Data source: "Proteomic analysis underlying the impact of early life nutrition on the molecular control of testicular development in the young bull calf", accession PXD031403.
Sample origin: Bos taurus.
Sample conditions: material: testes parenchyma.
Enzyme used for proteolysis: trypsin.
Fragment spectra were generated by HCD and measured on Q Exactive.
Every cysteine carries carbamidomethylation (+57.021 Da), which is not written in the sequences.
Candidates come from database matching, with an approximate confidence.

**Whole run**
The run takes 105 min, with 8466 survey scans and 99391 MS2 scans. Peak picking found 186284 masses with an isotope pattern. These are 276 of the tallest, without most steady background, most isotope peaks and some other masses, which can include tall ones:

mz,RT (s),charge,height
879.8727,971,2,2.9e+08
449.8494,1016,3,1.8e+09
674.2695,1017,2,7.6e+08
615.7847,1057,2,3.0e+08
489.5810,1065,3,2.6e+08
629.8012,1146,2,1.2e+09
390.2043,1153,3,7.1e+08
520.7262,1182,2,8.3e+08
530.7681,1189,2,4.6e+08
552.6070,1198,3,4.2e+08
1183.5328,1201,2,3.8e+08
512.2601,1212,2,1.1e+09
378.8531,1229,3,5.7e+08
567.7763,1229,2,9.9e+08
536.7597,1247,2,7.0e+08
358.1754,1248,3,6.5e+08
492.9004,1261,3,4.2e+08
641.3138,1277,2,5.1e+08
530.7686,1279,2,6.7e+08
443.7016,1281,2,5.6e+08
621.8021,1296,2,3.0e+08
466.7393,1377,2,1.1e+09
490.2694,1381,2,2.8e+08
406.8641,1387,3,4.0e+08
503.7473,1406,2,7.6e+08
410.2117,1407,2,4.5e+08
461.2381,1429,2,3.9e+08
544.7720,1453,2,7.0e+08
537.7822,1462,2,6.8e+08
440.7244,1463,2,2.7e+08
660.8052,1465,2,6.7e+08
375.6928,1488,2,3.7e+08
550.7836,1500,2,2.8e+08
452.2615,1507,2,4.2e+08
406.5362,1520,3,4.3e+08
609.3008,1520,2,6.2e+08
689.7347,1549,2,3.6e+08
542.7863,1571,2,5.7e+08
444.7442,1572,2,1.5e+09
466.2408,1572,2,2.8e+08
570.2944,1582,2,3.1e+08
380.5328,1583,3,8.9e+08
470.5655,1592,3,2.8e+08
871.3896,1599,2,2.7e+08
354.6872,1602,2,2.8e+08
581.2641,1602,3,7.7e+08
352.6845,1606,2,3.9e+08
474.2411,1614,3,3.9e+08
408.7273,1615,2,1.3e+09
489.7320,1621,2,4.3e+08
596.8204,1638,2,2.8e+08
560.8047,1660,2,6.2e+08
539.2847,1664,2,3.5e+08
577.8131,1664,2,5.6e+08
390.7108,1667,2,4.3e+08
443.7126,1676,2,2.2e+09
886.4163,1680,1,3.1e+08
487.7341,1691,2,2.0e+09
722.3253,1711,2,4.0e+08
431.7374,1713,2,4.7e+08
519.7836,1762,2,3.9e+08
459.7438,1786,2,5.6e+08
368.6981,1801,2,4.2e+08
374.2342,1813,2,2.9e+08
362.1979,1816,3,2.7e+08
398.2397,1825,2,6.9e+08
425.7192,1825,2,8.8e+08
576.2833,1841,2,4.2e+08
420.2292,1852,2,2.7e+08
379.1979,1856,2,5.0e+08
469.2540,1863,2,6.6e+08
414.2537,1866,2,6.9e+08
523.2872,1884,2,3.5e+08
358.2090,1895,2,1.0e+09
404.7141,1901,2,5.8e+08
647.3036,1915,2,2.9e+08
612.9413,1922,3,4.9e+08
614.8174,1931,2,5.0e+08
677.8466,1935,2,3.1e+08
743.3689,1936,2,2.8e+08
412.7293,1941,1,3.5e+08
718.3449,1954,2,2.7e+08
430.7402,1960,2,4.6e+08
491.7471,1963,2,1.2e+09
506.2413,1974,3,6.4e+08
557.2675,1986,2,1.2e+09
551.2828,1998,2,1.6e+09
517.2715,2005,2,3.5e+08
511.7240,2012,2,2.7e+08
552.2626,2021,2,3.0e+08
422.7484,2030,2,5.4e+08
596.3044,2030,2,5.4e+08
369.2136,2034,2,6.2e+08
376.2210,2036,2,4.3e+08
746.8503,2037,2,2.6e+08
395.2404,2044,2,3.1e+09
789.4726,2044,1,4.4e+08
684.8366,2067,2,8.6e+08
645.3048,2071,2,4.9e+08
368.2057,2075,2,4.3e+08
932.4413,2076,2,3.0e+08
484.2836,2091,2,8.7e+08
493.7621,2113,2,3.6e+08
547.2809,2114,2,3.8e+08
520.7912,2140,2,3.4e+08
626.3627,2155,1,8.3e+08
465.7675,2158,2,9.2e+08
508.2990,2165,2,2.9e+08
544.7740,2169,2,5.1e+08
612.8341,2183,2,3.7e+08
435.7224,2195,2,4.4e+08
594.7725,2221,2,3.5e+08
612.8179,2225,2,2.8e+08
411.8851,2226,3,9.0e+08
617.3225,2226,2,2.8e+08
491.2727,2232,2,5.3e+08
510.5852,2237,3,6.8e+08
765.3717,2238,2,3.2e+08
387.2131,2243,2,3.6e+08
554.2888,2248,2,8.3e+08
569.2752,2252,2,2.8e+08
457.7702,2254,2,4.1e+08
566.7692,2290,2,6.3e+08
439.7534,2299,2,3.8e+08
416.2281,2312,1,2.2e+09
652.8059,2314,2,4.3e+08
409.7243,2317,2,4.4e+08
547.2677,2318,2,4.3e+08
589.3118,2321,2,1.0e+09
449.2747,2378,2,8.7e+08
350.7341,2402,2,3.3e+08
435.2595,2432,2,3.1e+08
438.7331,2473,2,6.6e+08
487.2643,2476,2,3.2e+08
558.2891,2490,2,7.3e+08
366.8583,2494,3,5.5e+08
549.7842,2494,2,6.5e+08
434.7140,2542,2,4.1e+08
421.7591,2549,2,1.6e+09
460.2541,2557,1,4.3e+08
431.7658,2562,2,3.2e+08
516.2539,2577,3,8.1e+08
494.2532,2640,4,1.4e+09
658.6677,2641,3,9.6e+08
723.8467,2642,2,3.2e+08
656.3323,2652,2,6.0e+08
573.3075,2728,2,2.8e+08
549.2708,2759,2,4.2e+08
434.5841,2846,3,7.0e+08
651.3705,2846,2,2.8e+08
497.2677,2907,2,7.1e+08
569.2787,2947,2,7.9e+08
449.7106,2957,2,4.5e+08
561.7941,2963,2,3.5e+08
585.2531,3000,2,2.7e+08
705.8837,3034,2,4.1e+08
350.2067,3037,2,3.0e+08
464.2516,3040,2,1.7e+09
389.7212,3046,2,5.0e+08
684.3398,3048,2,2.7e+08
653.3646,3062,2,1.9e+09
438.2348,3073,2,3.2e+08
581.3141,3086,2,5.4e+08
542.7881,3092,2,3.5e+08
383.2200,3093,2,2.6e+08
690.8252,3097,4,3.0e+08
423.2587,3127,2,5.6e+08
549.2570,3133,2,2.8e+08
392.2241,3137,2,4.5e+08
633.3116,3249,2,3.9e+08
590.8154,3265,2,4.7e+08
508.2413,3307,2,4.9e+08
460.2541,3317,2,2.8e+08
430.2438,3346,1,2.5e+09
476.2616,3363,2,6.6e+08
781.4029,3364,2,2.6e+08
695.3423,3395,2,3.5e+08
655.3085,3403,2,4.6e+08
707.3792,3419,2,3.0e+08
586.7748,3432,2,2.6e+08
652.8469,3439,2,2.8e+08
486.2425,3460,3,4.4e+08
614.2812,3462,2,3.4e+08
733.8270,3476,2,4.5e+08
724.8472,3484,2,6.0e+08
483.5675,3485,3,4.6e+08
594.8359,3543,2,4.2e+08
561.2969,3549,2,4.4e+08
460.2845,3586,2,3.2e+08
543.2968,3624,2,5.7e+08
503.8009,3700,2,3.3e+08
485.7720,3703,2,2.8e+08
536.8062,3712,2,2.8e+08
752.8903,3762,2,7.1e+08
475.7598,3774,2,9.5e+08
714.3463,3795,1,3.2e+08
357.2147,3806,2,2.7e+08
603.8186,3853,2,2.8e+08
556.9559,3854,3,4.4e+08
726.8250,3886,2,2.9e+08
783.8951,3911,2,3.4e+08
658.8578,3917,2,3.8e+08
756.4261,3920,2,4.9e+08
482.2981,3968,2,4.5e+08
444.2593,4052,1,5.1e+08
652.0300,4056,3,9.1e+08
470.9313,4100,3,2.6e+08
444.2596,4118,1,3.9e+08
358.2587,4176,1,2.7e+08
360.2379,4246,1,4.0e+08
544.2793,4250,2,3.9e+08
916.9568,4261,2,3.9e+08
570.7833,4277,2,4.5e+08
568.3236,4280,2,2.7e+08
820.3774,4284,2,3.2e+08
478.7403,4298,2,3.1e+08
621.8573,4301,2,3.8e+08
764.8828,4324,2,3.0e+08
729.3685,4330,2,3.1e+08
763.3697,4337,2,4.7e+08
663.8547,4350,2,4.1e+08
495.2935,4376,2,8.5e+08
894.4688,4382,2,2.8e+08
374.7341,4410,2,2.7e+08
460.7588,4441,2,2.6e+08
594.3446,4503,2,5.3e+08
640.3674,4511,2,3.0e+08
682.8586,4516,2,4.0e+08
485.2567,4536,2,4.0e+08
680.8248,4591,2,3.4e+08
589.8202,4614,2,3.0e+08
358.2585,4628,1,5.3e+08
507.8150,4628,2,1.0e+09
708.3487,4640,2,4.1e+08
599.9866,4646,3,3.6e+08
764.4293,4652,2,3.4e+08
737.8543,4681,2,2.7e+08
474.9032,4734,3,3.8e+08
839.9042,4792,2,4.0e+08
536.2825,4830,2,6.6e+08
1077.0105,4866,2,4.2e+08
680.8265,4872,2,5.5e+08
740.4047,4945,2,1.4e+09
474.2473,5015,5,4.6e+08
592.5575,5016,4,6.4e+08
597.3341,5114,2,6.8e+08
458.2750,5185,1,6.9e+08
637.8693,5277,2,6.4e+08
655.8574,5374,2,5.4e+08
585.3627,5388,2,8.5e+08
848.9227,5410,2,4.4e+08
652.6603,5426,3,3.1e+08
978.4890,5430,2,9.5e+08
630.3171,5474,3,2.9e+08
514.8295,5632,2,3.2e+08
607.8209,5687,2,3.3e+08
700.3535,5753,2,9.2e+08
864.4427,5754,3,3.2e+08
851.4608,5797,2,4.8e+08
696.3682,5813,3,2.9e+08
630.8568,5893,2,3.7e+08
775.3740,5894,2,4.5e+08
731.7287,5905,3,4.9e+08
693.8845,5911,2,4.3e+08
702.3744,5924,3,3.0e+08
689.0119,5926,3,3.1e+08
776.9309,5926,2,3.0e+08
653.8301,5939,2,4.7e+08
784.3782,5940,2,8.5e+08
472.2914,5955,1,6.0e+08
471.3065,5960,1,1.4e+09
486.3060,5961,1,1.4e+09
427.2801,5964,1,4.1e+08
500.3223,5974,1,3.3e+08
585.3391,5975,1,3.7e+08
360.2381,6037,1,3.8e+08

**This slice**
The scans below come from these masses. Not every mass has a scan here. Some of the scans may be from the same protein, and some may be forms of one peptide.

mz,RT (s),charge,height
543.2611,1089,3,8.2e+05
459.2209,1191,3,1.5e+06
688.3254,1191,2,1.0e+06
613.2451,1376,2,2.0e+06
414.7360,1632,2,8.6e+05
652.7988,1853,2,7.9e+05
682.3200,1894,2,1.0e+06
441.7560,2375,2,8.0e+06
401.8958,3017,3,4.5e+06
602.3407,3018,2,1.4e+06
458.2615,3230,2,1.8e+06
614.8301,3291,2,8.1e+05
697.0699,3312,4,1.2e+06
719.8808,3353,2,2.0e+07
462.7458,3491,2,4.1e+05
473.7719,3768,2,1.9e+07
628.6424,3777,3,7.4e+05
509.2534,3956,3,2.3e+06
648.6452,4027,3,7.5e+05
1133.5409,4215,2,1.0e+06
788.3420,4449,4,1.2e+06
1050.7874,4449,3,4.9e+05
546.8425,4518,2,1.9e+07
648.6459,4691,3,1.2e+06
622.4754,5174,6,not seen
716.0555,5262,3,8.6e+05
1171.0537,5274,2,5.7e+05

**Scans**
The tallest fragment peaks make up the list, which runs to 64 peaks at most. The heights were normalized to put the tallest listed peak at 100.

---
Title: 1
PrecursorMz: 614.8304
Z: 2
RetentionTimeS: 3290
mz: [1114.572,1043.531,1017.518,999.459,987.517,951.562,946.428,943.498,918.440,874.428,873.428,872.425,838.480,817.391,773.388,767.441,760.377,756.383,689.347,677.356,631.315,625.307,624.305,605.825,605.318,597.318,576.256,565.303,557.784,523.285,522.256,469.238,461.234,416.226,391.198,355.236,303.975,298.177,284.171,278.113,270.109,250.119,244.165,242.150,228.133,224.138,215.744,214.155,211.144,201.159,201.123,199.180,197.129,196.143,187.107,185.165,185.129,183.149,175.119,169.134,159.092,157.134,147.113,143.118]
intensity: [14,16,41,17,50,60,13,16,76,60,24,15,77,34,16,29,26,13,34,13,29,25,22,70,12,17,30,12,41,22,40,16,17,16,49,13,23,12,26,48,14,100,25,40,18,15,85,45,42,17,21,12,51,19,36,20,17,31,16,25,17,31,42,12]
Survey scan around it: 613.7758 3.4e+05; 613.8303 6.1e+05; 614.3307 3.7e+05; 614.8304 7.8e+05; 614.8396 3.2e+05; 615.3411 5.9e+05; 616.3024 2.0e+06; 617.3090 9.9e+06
Labelled peaks: 147.113 (y1) | 461.234 (y4) | 576.256 (y5) | 689.347 (y6) | 760.377 (y7) | 874.428 (y8) | 987.517 (y9) | 242.150 (b2) | 355.236 (b3) | 201.123 (y2-NH3) | 224.138 (b2-H2O) | 523.285 (b5-NH3) | 214.155 (a2) | 605.825 (precursor-H2O²⁺)
Hits:
#1 QLLNALDENAK - secure
Protein: Shootin-1 (SHTN1, A0A3Q1MCX8)

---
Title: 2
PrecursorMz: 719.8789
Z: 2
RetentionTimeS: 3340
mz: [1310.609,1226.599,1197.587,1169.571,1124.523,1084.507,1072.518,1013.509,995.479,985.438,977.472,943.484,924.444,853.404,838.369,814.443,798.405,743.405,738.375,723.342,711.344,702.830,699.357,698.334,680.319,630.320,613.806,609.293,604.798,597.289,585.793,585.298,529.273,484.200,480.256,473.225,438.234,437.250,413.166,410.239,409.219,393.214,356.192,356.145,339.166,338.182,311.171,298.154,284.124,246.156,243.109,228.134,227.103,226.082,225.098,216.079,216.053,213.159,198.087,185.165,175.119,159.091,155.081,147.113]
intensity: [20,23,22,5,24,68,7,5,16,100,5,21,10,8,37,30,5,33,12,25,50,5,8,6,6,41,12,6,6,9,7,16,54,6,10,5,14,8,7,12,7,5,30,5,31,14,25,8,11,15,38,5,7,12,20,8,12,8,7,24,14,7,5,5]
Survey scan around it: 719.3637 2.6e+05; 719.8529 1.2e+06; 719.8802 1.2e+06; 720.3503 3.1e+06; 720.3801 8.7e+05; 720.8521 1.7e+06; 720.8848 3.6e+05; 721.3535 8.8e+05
Labelled peaks: 175.119 (y1) | 246.156 (y2) | 529.273 (y5) | 630.320 (y6) | 743.405 (y7) | 814.443 (y8) | 943.484 (y9) | 1072.518 (y10) | 1169.571 (y11) | 585.298 (y11²⁺) | 1226.599 (y12) | 613.806 (y12²⁺) | 213.159 (b2) | 604.798 (y12-H2O²⁺) | 185.165 (a2) | 284.124 (internal-GPE) | 356.145 (internal-PEE) | 413.166 (internal-GPEE)
Hits:
#1 LVGPEEALTPGEAR - secure
Protein: procollagen-lysine 5-dioxygenase (PLOD3, F1MET0)
Likely interfering peptide: QNIVFDNEAYAR (2+, m/z 720.35): 243.109 (b2) | 356.192 (b3) | 409.219 (y3) | 480.256 (y4) | 723.342 (y6) | 838.369 (y7) | 985.438 (y8) | 1084.507 (y9) | 1197.587 (y10)

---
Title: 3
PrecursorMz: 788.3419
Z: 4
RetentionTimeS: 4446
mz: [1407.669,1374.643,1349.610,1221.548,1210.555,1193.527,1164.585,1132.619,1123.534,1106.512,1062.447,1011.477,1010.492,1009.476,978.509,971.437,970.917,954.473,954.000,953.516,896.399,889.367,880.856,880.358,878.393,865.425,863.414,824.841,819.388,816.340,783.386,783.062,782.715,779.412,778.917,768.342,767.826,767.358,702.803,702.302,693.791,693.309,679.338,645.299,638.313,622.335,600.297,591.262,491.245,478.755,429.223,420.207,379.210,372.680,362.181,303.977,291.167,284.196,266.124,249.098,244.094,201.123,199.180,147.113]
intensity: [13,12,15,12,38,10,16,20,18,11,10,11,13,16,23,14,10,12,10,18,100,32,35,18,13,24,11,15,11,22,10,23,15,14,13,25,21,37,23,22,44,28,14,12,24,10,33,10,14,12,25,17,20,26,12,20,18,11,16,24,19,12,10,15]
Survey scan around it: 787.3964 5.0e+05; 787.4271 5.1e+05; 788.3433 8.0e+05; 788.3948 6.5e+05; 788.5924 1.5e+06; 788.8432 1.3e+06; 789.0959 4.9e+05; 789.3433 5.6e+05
Labelled peaks: 147.113 (y1) | 291.167 (y3) | 420.207 (y4) | 491.245 (y5) | 638.313 (y6) | 767.358 (y7) | 896.399 (y8) | 1009.476 (y9) | 1123.534 (y10) | 1210.555 (y11) | 266.124 (b2) | 379.210 (b3) | 702.302 (b13²⁺) | 767.826 (b14²⁺) | 824.841 (b15²⁺) | 889.367 (b16²⁺) | 878.393 (y8-H2O) | 1106.512 (y10-NH3) | 1193.527 (y11-NH3) | 249.098 (b2-NH3) | 362.181 (b3-NH3) | 645.299 (b6-NH3) | 1010.492 (b10-H2O) | 1011.477 (b10-NH3) | 693.309 (b13-H2O²⁺) | 693.791 (b13-NH3²⁺) | 816.340 (b15-NH3²⁺) | 880.358 (b16-H2O²⁺) | 880.856 (b16-NH3²⁺) | 1062.447 (b19-H2O²⁺) | 244.094 (internal-NE) | 702.803 (b13²⁺ isotope)
Hits:
#1 QHLPADHSAAMEDMNEYSNIEEFAEGSK - secure
Protein: Heterogeneous nuclear ribonucleoprotein D-like (HNRNPDL, F1N2T0)

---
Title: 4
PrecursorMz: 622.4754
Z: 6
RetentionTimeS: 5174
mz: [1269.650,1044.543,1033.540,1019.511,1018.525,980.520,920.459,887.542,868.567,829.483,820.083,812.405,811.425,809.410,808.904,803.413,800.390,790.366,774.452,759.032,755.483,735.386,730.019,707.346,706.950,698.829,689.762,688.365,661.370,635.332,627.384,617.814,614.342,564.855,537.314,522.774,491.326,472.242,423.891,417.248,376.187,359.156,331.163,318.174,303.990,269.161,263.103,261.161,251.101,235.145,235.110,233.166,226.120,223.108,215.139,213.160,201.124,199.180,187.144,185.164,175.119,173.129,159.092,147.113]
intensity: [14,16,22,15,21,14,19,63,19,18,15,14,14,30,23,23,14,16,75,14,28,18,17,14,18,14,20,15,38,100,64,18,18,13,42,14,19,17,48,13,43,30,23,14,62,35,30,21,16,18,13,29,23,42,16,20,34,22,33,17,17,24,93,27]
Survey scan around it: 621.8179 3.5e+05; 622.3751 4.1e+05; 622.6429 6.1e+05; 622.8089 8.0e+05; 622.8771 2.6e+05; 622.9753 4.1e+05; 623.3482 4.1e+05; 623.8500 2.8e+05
Labelled peaks: 147.113 (y1) | 803.413 (y7) | 1044.543 (y9) | 522.774 (y9²⁺) | 1269.650 (y11) | 635.332 (y11²⁺) | 423.891 (y11³⁺) | 201.124 (b2) | 730.019 (b18³⁺) | 759.032 (b19³⁺) | 173.129 (a2) | 159.092 (immonium W)
Hits:
#1 VTLFLHNNEVYHEPHIDESWPQLQDHFSAVK - probable
Protein: procollagen-lysine 5-dioxygenase (PLOD3, F1MET0)
Likely interfering peptide: GSDVIIMLVGNK (2+, m/z 623.35): 359.156 (b4) | 417.248 (y4) | 472.242 (b5) | 661.370 (y6) | 774.452 (y7) | 887.542 (y8)

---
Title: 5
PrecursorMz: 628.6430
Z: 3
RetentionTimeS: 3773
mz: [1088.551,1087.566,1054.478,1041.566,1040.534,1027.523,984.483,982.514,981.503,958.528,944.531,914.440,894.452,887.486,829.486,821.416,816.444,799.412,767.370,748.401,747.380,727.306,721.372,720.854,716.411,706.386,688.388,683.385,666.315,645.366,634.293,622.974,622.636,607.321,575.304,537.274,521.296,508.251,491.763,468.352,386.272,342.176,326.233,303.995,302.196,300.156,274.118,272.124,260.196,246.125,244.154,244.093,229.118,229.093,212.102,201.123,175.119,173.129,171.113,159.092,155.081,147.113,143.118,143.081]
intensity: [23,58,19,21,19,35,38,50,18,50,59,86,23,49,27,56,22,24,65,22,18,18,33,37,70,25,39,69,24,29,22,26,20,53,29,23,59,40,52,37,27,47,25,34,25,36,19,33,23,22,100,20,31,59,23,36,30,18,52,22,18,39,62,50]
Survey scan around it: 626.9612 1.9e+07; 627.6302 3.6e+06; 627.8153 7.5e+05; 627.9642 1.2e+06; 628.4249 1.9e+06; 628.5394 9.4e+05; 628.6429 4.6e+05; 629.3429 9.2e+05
Labelled peaks: 147.113 (y1) | 683.385 (y6) | 1040.534 (y9) | 720.854 (y12²⁺) | 244.093 (b2) | 894.452 (y8-NH3) | 727.306 (b6-H2O) | 767.370 (b13-H2O²⁺) | 622.636 (precursor-H2O³⁺) | 622.974 (precursor-NH3³⁺) | 159.092 (immonium W)
Hits:
#1 QDTVWDVEEVPRPEGK - probable
Protein: Trinucleotide repeat containing adaptor 6B (TNRC6B, F1MY06)
Likely interfering peptide: AAEYDVVFGER (2+, m/z 628.30): 143.081 (b2) | 175.119 (y1) | 272.124 (b3) | 508.251 (y4) | 607.321 (y5) | 706.386 (y6) | 821.416 (y7) | 984.483 (y8)

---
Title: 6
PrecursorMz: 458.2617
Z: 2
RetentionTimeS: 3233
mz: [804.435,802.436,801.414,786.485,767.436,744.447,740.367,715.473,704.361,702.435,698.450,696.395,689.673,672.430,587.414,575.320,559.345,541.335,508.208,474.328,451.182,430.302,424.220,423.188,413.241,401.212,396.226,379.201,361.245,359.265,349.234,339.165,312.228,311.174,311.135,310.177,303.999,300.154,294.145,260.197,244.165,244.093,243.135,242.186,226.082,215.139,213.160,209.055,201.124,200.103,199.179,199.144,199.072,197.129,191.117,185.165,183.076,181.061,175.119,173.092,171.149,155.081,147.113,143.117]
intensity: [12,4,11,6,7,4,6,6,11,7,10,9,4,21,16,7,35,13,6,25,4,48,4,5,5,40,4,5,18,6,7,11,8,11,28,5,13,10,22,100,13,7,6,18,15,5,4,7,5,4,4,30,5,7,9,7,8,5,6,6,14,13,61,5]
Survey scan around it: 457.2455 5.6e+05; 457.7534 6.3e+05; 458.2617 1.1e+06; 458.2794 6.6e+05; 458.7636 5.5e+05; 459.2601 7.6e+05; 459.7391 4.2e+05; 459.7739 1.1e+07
Labelled peaks: 147.113 (y1) | 260.197 (y2) | 430.302 (y4) | 559.345 (y5) | 672.430 (y6) | 244.093 (b2) | 242.186 (y2-H2O) | 541.335 (y5-H2O) | 226.082 (b2-H2O) | 339.165 (b3-H2O) | 300.154 (internal-LEG) | 413.241 (internal-LEGI)
Hits:
#1 ENLEGIIK - secure
Protein: Golgin B1 (GOLGB1, A0AAA9T5L8)

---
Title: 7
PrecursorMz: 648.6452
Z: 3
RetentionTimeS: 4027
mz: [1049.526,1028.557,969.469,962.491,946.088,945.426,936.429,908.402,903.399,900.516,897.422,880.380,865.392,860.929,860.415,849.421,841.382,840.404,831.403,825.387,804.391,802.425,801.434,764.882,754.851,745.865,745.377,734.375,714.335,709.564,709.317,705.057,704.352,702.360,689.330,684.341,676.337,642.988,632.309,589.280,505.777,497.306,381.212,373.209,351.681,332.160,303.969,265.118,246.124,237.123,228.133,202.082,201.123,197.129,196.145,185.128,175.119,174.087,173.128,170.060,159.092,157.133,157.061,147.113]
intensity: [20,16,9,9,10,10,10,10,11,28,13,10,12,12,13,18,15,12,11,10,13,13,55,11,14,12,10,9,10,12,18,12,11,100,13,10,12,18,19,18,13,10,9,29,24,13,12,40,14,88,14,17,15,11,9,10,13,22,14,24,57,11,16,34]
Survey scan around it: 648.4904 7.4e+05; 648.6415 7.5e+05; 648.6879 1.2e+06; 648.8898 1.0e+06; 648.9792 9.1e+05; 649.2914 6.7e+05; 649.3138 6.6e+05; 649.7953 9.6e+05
Labelled peaks: 147.113 (y1) | 702.360 (y6) | 351.681 (y6²⁺) | 849.421 (y7) | 962.491 (y8) | 1049.526 (y9) | 840.404 (y15²⁺) | 265.118 (b2) | 684.341 (y6-H2O) | 831.403 (y7-H2O) | 237.123 (a2)
Hits:
#1 TYVGPM[Oxidation]TESLFPGYHTK - probable
Protein: procollagen-lysine 5-dioxygenase (PLOD3, F1MET0)
Likely interfering peptide: LGVQVVITDPEK (2+, m/z 649.37): 373.209 (y3) | 497.306 (b5) | 589.280 (y5) | 801.434 (y7) | 1028.557 (y9)

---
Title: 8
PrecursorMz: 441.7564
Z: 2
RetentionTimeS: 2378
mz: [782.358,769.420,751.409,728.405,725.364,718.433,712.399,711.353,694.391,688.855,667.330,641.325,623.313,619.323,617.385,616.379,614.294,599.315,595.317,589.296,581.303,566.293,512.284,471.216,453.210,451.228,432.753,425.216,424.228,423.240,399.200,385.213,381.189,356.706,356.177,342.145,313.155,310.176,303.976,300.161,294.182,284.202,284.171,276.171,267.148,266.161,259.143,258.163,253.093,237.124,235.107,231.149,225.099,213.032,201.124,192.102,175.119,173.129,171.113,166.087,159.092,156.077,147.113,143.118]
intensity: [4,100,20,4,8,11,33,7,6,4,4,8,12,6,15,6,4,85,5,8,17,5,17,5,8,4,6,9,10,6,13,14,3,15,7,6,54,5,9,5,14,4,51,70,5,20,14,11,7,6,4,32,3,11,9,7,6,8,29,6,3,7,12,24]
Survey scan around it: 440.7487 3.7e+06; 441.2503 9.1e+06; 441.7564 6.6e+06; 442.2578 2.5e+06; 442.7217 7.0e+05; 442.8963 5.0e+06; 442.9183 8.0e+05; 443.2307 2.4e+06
Labelled peaks: 147.113 (y1) | 284.171 (y2) | 399.200 (y3) | 512.284 (y4) | 599.315 (y5) | 300.161 (y5²⁺) | 712.399 (y6) | 356.706 (y6²⁺) | 769.420 (y7) | 385.213 (y7²⁺) | 171.113 (b2) | 266.161 (y2-H2O) | 267.148 (y2-NH3) | 381.189 (y3-H2O) | 581.303 (y5-H2O) | 694.391 (y6-H2O) | 751.409 (y7-H2O) | 143.118 (a2) | 432.753 (precursor-H2O²⁺) | 173.129 (internal-LS-CO) | 201.124 (internal-LS) | 225.099 (internal-DH-CO) | 253.093 (internal-DH) | 453.210 (internal-SLDH)
Hits:
#1 LGLSLDHK - secure
Protein: procollagen-lysine 5-dioxygenase (PLOD3, F1MET0)

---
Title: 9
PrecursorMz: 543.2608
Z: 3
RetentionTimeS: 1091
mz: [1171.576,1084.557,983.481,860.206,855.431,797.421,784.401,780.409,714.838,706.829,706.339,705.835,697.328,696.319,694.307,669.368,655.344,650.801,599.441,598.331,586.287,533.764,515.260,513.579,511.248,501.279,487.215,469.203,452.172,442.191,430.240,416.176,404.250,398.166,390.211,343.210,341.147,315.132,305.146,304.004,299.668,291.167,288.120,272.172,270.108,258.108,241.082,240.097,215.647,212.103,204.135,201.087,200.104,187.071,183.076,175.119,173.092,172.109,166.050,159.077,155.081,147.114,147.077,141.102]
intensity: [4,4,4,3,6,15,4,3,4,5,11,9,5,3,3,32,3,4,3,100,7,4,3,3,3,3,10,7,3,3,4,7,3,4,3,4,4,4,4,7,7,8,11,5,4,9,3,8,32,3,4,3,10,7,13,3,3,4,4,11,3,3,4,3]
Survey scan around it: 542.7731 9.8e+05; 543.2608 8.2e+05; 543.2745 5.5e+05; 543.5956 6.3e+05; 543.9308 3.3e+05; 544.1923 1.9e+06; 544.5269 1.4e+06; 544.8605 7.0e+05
Labelled peaks: 147.114 (y1) | 204.135 (y2) | 291.167 (y3) | 404.250 (y4) | 655.344 (y6) | 784.401 (y7) | 855.431 (y8) | 983.481 (y9) | 1084.557 (y10) | 1171.576 (y11) | 586.287 (y11²⁺) | 650.801 (y12²⁺) | 714.838 (y13²⁺) | 200.104 (b2) | 533.764 (y10-H2O²⁺) | 705.835 (y13-H2O²⁺) | 706.339 (y13-NH3²⁺) | 183.076 (b2-NH3) | 172.109 (a2) | 315.132 (internal-AEN)
Hits:
#1 AQQESTQAENHLSGK - secure
Protein: Intraflagellar transport protein 43 homolog (IFT43, Q2TBN9)
Likely interfering peptide: TGEQAPASAPR (2+, m/z 542.77): 159.077 (b2) | 175.119 (y1) | 272.172 (y2) | 288.120 (b3) | 343.210 (y3) | 416.176 (b4) | 430.240 (y4) | 487.215 (b5) | 501.279 (y5) | 598.331 (y6) | 669.368 (y7)

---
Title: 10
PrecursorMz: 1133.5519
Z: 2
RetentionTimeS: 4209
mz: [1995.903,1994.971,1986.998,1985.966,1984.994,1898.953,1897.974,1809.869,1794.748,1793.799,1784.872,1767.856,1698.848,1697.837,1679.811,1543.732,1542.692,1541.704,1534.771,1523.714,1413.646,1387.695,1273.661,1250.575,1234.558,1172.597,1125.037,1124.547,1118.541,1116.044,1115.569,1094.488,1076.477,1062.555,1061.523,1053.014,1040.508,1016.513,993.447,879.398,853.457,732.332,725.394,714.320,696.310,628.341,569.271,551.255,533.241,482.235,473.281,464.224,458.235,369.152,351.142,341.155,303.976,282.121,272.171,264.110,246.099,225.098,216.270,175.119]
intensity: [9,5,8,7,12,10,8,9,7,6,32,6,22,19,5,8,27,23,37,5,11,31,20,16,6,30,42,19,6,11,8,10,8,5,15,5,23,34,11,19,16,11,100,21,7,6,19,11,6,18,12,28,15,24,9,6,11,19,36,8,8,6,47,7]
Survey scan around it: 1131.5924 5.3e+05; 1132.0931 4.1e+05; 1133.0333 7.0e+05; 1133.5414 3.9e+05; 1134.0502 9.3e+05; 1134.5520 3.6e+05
Labelled peaks: 175.119 (y1) | 272.171 (y2) | 458.235 (y4) | 993.447 (y8) | 1094.488 (y9) | 1534.771 (y13) | 1172.597 (b11) | 1273.661 (b12) | 1076.477 (y9-H2O) | 1124.547 (precursor-H2O²⁺) | 1125.037 (precursor-NH3²⁺)
Hits:
#1 DSNGARMLTLITEQFMADPR - probable
Protein: Zinc finger SWIM-type containing 6 (ZSWIM6, A0A3Q1LWV0)

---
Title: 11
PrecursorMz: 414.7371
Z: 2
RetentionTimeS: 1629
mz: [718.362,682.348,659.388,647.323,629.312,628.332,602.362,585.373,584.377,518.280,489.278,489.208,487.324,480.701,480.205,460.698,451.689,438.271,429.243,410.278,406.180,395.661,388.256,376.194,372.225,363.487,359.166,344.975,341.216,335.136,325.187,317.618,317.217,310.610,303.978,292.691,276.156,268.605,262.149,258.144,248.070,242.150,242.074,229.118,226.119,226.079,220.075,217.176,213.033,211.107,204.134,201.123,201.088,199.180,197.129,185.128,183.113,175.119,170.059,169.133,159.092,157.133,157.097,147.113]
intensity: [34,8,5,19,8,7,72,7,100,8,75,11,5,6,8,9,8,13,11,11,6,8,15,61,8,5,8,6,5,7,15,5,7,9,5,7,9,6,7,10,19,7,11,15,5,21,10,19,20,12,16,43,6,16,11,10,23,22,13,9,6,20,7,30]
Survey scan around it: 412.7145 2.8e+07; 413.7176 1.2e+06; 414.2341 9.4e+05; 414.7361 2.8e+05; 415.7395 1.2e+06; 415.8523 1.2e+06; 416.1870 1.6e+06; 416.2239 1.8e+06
Labelled peaks: 147.113 (y1) | 388.256 (y3) | 487.324 (y4) | 584.377 (y5) | 292.691 (y5²⁺) | 341.216 (y6²⁺) | 258.144 (y2-NH3)
Hits:
#1 M[Oxidation]PPVLQK - favoured
Protein: Zinc finger protein 777 (ZNF777, A0A3Q1LXY2), if the peptide is right

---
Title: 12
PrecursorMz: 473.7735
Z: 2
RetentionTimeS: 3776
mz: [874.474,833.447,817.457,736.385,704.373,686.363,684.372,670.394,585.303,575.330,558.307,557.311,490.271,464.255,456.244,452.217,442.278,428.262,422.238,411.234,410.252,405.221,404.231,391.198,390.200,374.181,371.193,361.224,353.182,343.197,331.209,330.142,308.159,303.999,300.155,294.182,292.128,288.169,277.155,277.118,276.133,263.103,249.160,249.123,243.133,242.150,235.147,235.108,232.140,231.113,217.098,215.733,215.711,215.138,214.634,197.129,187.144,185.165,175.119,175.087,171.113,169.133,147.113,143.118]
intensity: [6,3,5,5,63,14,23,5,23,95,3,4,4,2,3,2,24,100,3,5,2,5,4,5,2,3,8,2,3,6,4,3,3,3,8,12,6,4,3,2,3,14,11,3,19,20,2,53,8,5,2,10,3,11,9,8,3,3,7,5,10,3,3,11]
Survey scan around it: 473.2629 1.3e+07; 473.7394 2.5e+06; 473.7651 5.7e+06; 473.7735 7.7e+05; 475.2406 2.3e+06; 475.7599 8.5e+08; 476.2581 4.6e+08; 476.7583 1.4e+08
Labelled peaks: 175.119 (y1) | 442.278 (y4) | 557.311 (y5) | 670.394 (y6) | 833.447 (y7) | 277.155 (b2) | 249.160 (a2)
Hits:
#1 LYLDPGLR - probable
Protein: procollagen-lysine 5-dioxygenase (PLOD3, F1MET0)

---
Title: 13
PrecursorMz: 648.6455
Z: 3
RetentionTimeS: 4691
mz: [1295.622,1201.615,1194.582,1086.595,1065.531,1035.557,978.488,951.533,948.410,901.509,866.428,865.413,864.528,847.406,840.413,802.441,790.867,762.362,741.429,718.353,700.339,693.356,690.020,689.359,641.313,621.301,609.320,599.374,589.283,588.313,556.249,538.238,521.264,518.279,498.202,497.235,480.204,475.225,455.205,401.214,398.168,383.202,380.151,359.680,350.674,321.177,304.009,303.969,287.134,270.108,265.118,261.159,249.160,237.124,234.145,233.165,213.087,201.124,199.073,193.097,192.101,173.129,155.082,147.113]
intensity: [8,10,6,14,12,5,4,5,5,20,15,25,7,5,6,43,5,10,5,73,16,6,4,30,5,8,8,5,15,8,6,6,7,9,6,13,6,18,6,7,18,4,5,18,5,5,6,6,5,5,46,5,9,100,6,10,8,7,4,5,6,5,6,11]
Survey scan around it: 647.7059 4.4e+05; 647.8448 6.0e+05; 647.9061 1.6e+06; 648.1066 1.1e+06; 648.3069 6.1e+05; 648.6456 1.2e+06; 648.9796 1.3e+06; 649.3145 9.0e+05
Same precursor as scan 7, but 11 min later. A modification may sit on another residue here, which would move the fragments between the two sites. Recurring here: that scan's b2, y1 and y15²⁺.
Labelled peaks: 147.113 (y1) | 401.214 (y3) | 621.301 (y5) | 718.353 (y6) | 359.680 (y6²⁺) | 865.413 (y7) | 978.488 (y8) | 1065.531 (y9) | 1194.582 (y10) | 1295.622 (y11) | 762.362 (y13²⁺) | 790.867 (y14²⁺) | 840.413 (y15²⁺) | 265.118 (b2) | 383.202 (y3-H2O) | 700.339 (y6-H2O) | 350.674 (y6-H2O²⁺) | 847.406 (y7-H2O) | 589.283 (y10-NH3²⁺) | 948.410 (b9-H2O) | 237.124 (a2) | 155.082 (internal-GP) | 173.129 (internal-SL-CO) | 201.124 (internal-SL) | 233.165 (internal-LF-CO) | 261.159 (internal-LF)
Hits:
#1 TYVGPMTESLFPGYH[Oxidation]TK - uncertain
#2 TYVGPMTESLFP[Oxidation]GYHTK - outside chance
Same sequence; the site is what is uncertain.
Protein: procollagen-lysine 5-dioxygenase (PLOD3, F1MET0), if the peptide is right

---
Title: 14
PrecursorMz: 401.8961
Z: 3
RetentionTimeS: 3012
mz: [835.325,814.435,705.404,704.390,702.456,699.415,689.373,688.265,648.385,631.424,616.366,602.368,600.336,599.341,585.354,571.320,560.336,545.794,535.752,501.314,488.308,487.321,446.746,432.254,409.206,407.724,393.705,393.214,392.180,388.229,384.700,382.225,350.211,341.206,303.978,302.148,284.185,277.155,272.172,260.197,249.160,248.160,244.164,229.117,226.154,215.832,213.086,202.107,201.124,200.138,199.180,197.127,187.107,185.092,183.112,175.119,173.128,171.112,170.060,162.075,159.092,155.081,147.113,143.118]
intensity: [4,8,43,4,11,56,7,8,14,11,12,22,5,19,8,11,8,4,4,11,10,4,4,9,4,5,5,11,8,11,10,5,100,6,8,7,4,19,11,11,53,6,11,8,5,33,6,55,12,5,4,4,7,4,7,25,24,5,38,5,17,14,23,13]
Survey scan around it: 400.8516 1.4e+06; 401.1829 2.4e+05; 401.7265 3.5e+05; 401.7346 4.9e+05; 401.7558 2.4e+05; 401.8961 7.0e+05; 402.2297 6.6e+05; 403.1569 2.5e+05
Against scan 12, this peptide measures about 257.13 Da heavier. Recurring here: scan 12's b2. Moved by the same mass: that scan's y1 to 432.254 (y3 here), y4 to 699.415 (y6 here), y5 to 814.435 (y7 here).
Labelled peaks: 147.113 (y1) | 432.254 (y3) | 602.368 (y5) | 699.415 (y6) | 350.211 (y6²⁺) | 814.435 (y7) | 407.724 (y7²⁺) | 545.794 (y9²⁺) | 277.155 (b2) | 341.206 (y6-H2O²⁺) | 249.160 (a2) | 392.180 (internal-YLD)
Hits:
#1 LYLDPGLREK - secure
Protein: procollagen-lysine 5-dioxygenase (PLOD3, F1MET0)

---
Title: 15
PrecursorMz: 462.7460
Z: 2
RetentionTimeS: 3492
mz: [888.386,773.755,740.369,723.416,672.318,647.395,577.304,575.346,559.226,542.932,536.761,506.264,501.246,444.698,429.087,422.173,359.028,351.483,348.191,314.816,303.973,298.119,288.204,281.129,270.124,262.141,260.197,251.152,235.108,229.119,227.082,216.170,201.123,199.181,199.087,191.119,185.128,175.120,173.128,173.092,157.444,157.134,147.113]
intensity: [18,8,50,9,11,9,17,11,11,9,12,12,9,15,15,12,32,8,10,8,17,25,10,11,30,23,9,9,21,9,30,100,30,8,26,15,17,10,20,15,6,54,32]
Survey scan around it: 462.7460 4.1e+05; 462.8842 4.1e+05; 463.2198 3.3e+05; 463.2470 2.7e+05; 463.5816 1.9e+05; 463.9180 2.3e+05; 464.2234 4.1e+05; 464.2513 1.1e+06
Labelled peaks: 147.113 (y1) | 262.141 (y2) | 506.264 (y4) | 577.304 (y5) | 740.369 (y6) | 185.128 (b2) | 348.191 (b3) | 157.134 (a2)
Hits:
#1 ALYALMDK - secure
Protein: OTU domain-containing protein 7B (OTUD7B, E1B9S7)

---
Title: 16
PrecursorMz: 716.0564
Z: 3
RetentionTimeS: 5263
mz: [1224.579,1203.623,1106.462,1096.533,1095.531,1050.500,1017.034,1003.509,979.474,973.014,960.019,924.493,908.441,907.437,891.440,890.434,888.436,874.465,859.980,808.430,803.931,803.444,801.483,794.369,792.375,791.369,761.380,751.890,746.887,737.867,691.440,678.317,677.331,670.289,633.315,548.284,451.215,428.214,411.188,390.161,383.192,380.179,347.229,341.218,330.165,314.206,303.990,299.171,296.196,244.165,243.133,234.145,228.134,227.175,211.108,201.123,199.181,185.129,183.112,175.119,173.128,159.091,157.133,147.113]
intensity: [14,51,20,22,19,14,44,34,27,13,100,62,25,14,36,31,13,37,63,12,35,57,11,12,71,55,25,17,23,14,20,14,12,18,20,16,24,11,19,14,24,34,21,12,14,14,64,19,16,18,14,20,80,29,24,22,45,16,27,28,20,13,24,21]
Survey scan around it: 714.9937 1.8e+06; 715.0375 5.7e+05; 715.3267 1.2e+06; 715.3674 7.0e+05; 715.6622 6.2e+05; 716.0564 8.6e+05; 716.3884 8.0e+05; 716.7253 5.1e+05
Labelled peaks: 147.113 (y1) | 234.145 (y2) | 347.229 (y3) | 801.483 (y7) | 746.887 (y12²⁺) | 803.444 (y13²⁺) | 859.980 (y14²⁺) | 924.493 (y15²⁺) | 960.019 (y16²⁺) | 1017.034 (y17²⁺) | 228.134 (b2) | 299.171 (b3) | 428.214 (b4) | 211.108 (b2-NH3) | 411.188 (b4-NH3) | 341.218 (internal-QVL)
Hits:
#1 LNAELIQYREDLNQVLSK - secure
Protein: Golgin B1 (GOLGB1, A0AAA9T5L8)
Likely interfering peptide: LLSLELQEELSR (2+, m/z 715.40): 175.119 (y1) | 227.175 (b2) | 314.206 (b3) | 761.380 (y6) | 874.465 (y7) | 1003.509 (y8) | 1203.623 (y10)

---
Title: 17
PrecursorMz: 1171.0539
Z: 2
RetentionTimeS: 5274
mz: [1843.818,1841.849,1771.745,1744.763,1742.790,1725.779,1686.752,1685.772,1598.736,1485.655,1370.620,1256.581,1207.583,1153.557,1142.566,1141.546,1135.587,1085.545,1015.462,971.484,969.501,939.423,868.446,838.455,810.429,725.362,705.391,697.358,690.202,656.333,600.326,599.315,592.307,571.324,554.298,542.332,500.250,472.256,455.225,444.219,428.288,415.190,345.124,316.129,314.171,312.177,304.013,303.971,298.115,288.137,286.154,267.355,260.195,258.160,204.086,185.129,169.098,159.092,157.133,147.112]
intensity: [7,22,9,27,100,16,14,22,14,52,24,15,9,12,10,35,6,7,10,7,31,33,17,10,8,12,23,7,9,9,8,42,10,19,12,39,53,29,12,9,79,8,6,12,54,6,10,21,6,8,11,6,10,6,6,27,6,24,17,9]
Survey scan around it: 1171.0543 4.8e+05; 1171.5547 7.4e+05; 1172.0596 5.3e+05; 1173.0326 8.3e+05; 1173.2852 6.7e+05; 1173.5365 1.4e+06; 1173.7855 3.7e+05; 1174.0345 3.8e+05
Labelled peaks: 147.112 (y1) | 260.195 (y2) | 428.288 (y4) | 542.332 (y5) | 705.391 (y6) | 868.446 (y7) | 969.501 (y8) | 1141.546 (y10) | 1256.581 (y11) | 1370.620 (y12) | 1485.655 (y13) | 1598.736 (y14) | 1685.772 (y15) | 1742.790 (y16) | 1841.849 (y17) | 185.129 (b2) | 314.171 (b3) | 500.250 (b4) | 599.315 (b5) | 656.333 (b6) | 971.484 (b9) | 1085.545 (b10) | 1725.779 (y16-NH3) | 725.362 (b7-H2O) | 838.455 (b8-H2O) | 157.133 (a2) | 472.256 (a4) | 571.324 (a5) | 169.098 (internal-PA) | 258.160 (internal-WV-CO) | 286.154 (internal-WV) | 316.129 (internal-EW) | 159.092 (immonium W)
Hits:
#1 ALEWVGSIDNDGDTYYNPALK - favoured

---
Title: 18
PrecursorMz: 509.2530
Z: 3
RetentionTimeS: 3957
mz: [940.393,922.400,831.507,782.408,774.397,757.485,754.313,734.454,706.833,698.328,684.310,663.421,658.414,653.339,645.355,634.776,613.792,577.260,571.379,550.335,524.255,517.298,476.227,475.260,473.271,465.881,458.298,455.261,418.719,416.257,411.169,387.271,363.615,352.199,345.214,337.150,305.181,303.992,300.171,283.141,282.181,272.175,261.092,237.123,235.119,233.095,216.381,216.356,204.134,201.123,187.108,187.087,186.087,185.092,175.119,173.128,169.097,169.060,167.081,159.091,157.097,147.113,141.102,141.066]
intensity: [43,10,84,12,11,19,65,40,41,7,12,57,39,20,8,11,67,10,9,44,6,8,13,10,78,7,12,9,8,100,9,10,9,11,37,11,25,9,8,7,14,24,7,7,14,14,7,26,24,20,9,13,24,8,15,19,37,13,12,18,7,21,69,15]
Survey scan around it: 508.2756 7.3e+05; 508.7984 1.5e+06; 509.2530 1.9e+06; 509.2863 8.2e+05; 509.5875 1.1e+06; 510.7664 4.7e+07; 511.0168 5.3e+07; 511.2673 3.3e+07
Labelled peaks: 147.113 (y1) | 204.134 (y2) | 305.181 (y3) | 473.271 (y5) | 613.792 (y11²⁺) | 706.833 (y12²⁺) | 300.171 (b2) | 187.108 (y2-NH3) | 455.261 (y5-H2O) | 272.175 (a2) | 159.091 (immonium W)
Hits:
#1 LWGDRYFDPATGK - probable
Protein: Elongation factor 2 (EEF2, Q3SYU2)
Likely interfering peptide: ANPALYVLR (2+, m/z 508.80): 175.119 (y1) | 186.087 (b2) | 283.141 (b3) | 387.271 (y3) | 550.335 (y4) | 663.421 (y5) | 734.454 (y6) | 831.507 (y7)

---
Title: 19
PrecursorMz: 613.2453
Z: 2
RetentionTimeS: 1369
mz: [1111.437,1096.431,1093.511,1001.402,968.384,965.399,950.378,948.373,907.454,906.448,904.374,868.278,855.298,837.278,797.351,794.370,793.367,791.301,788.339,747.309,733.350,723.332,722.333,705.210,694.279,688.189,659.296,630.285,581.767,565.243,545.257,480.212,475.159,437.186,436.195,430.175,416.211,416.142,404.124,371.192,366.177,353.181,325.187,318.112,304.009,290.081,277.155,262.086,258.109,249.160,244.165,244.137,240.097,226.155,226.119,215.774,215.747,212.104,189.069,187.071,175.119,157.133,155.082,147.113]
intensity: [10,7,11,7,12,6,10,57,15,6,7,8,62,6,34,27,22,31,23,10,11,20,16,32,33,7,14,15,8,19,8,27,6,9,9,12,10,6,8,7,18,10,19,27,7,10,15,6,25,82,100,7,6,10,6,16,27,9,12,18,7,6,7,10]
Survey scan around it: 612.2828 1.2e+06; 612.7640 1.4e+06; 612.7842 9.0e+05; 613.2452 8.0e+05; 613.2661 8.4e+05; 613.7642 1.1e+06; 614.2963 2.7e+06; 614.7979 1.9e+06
Labelled peaks: 175.119 (y1) | 437.186 (y3) | 855.298 (y6) | 968.384 (y7) | 1096.431 (y9) | 187.071 (b2) | 258.109 (b3) | 371.192 (b4) | 791.301 (y6-CH4SO) | 837.278 (y6-H2O) | 950.378 (y7-H2O) | 240.097 (b3-H2O) | 353.181 (b4-H2O)
Hits:
#1 EGALCEEN[Deamidated]M[Oxidation]R - outside chance
Protein: Elongation factor 2 (EEF2, Q3SYU2), if the peptide is right

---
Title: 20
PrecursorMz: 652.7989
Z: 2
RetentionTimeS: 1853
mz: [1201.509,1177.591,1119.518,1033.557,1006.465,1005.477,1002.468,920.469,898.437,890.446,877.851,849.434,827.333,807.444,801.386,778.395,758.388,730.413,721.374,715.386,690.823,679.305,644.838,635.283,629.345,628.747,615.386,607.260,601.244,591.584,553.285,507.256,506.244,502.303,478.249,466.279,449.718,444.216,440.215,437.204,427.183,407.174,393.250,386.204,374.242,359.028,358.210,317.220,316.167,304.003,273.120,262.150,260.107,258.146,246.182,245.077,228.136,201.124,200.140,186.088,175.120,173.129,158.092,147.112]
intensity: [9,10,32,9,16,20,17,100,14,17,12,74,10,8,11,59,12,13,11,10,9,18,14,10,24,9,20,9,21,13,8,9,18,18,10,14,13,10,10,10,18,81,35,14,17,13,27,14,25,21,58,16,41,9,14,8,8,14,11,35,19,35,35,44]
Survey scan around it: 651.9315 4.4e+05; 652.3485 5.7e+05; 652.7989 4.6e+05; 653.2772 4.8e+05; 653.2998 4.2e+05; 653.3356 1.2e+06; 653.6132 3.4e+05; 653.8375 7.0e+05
Labelled peaks: 147.112 (y1) | 374.242 (y3) | 502.303 (y4) | 615.386 (y5) | 730.413 (y6) | 890.446 (y7) | 1005.477 (y8) | 1119.518 (y9) | 186.088 (b2) | 158.092 (a2)
Hits:
#1 NANDCDIQNLK - secure
Protein: SRSF protein kinase 1 (SRPK1, A0AAA9T593)

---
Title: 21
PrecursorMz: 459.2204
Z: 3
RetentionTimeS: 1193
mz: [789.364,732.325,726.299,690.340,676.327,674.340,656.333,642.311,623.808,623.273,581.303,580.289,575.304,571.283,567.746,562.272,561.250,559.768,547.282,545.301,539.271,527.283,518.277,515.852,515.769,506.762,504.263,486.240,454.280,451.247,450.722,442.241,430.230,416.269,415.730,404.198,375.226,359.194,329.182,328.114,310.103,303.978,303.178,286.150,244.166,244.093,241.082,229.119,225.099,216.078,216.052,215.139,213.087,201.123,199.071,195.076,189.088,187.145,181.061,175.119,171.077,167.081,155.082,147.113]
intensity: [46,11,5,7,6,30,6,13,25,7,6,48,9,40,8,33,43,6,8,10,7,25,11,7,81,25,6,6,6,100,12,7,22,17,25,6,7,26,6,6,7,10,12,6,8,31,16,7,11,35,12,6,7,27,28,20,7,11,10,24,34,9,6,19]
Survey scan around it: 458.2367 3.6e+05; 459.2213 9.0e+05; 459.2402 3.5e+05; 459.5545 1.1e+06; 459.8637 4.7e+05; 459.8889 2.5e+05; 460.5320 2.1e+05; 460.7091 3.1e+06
Labelled peaks: 175.119 (y1) | 303.178 (y2) | 416.269 (y3) | 545.301 (y4) | 674.340 (y5) | 415.730 (y6²⁺) | 451.247 (y7²⁺) | 515.769 (y8²⁺) | 580.289 (y9²⁺) | 623.808 (y10²⁺) | 286.150 (y2-NH3) | 656.333 (y5-H2O) | 442.241 (y7-H2O²⁺) | 506.762 (y8-H2O²⁺) | 571.283 (y9-H2O²⁺) | 199.071 (b2-H2O) | 328.114 (b3-H2O) | 189.088 (a2)
Hits:
#1 ESEEAREELQR - secure
Protein: Golgin B1 (GOLGB1, A0AAA9T5L8)

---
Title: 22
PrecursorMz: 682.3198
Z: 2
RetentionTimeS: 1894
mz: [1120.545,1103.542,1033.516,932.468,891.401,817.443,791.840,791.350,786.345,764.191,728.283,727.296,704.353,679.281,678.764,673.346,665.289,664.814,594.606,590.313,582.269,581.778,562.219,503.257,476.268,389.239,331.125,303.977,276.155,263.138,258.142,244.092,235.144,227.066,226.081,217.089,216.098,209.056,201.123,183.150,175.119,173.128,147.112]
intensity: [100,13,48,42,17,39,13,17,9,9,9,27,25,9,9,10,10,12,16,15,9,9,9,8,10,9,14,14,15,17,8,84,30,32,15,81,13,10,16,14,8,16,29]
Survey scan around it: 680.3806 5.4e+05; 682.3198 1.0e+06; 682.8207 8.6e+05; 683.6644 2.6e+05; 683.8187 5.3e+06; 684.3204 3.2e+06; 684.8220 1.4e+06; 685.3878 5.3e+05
Labelled peaks: 147.112 (y1) | 276.155 (y2) | 389.239 (y3) | 476.268 (y4) | 590.313 (y5) | 704.353 (y6) | 817.443 (y7) | 932.468 (y8) | 1033.516 (y9) | 1120.545 (y10) | 244.092 (b2) | 331.125 (b3) | 258.142 (y2-H2O) | 226.081 (b2-H2O) | 227.066 (b2-NH3) | 216.098 (a2) | 173.128 (internal-SL-CO) | 201.123 (internal-SL)
Hits:
#1 DQSTDLNNSLEK - secure
Protein: Golgin B1 (GOLGB1, A0AAA9T5L8)

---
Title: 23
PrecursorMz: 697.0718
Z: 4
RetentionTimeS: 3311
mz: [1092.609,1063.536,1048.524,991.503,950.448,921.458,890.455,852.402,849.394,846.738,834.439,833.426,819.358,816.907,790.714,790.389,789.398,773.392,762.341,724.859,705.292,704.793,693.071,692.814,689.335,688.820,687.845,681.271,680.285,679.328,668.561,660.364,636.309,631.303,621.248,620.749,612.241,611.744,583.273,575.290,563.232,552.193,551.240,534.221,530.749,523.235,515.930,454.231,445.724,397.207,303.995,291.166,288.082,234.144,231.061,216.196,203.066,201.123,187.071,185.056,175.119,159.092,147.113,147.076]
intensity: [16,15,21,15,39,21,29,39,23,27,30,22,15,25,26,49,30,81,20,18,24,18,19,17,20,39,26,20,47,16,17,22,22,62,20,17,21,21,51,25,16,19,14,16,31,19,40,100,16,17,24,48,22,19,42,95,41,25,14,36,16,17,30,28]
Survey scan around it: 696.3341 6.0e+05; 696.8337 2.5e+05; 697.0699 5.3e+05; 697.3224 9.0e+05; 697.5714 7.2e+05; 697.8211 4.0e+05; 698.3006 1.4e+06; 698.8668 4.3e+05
Labelled peaks: 147.113 (y1) | 660.364 (y5) | 789.398 (y6) | 890.455 (y7) | 991.503 (y8) | 1048.524 (y9) | 575.290 (y10²⁺) | 689.335 (y12²⁺) | 724.859 (y13²⁺) | 773.392 (y14²⁺) | 515.930 (y14³⁺) | 816.907 (y15²⁺) | 790.389 (y21³⁺) | 852.402 (y23³⁺) | 231.061 (b2) | 288.082 (b3) | 620.749 (b11²⁺) | 704.793 (b13²⁺) | 611.744 (b11-H2O²⁺) | 203.066 (a2) | 692.814 (precursor-NH3⁴⁺) | 397.207 (internal-PALD) | 612.241 (b11-H2O²⁺ isotope) | 621.248 (b11²⁺ isotope) | 693.071 (precursor-NH3⁴⁺ isotope) | 705.292 (b13²⁺ isotope)
Hits:
#1 DDGEFSHHDLSPALDTGTTEEDRLK - secure
Protein: Nuclear pore complex protein (NUP107, E1BDU0)

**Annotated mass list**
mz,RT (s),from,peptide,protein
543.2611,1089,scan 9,AQQESTQAENHLSGK,IFT43
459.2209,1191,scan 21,ESEEAREELQR,GOLGB1
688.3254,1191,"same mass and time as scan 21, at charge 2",ESEEAREELQR,GOLGB1
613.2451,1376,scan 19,EGALCEEN[Deamidated]M[Oxidation]R (only a guess),"EEF2, if the peptide is right"
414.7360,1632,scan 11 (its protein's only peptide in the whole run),M[Oxidation]PPVLQK (uncertain),"ZNF777, if the peptide is right (rests on one peptide)"
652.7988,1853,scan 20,NANDCDIQNLK,SRPK1
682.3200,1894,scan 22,DQSTDLNNSLEK,GOLGB1
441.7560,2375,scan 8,LGLSLDHK,PLOD3
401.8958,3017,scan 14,LYLDPGLREK,PLOD3
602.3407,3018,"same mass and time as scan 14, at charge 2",LYLDPGLREK,PLOD3
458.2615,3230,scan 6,ENLEGIIK,GOLGB1
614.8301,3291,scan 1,QLLNALDENAK,SHTN1
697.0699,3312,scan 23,DDGEFSHHDLSPALDTGTTEEDRLK,NUP107
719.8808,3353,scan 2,LVGPEEALTPGEAR,PLOD3
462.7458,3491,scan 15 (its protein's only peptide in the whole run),ALYALMDK,OTUD7B (rests on one peptide)
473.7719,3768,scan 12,LYLDPGLR,PLOD3
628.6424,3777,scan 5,QDTVWDVEEVPRPEGK,TNRC6B
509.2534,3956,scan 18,LWGDRYFDPATGK,EEF2
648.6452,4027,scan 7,TYVGPM[Oxidation]TESLFPGYHTK,PLOD3
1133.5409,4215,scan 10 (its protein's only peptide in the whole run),DSNGARMLTLITEQFMADPR,ZSWIM6 (rests on one peptide)
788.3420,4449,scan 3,QHLPADHSAAMEDMNEYSNIEEFAEGSK,HNRNPDL
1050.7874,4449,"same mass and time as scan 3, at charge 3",QHLPADHSAAMEDMNEYSNIEEFAEGSK,HNRNPDL
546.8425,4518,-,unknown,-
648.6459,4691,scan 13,TYVGPMTESLFPGYH[Oxidation]TK (uncertain),"PLOD3, if the peptide is right"
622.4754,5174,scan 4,VTLFLHNNEVYHEPHIDESWPQLQDHFSAVK,PLOD3
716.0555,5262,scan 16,LNAELIQYREDLNQVLSK,GOLGB1
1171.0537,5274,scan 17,ALEWVGSIDNDGDTYYNPALK (uncertain),-

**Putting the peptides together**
- Scans 2, 4, 7, 8, 12 and 14: 6 peptides of procollagen-lysine 5-dioxygenase (PLOD3, F1MET0). These scans cover residues 211-228, 341-385 and 642-658 of its 751 residues. Scan 13 may belong here too.
- Scans 6, 16, 21 and 22: 4 peptides of Golgin B1 (GOLGB1, A0AAA9T5L8). These scans cover residues 2288-2299, 2305-2312, 2498-2515 and 2547-2557 of its 3232 residues.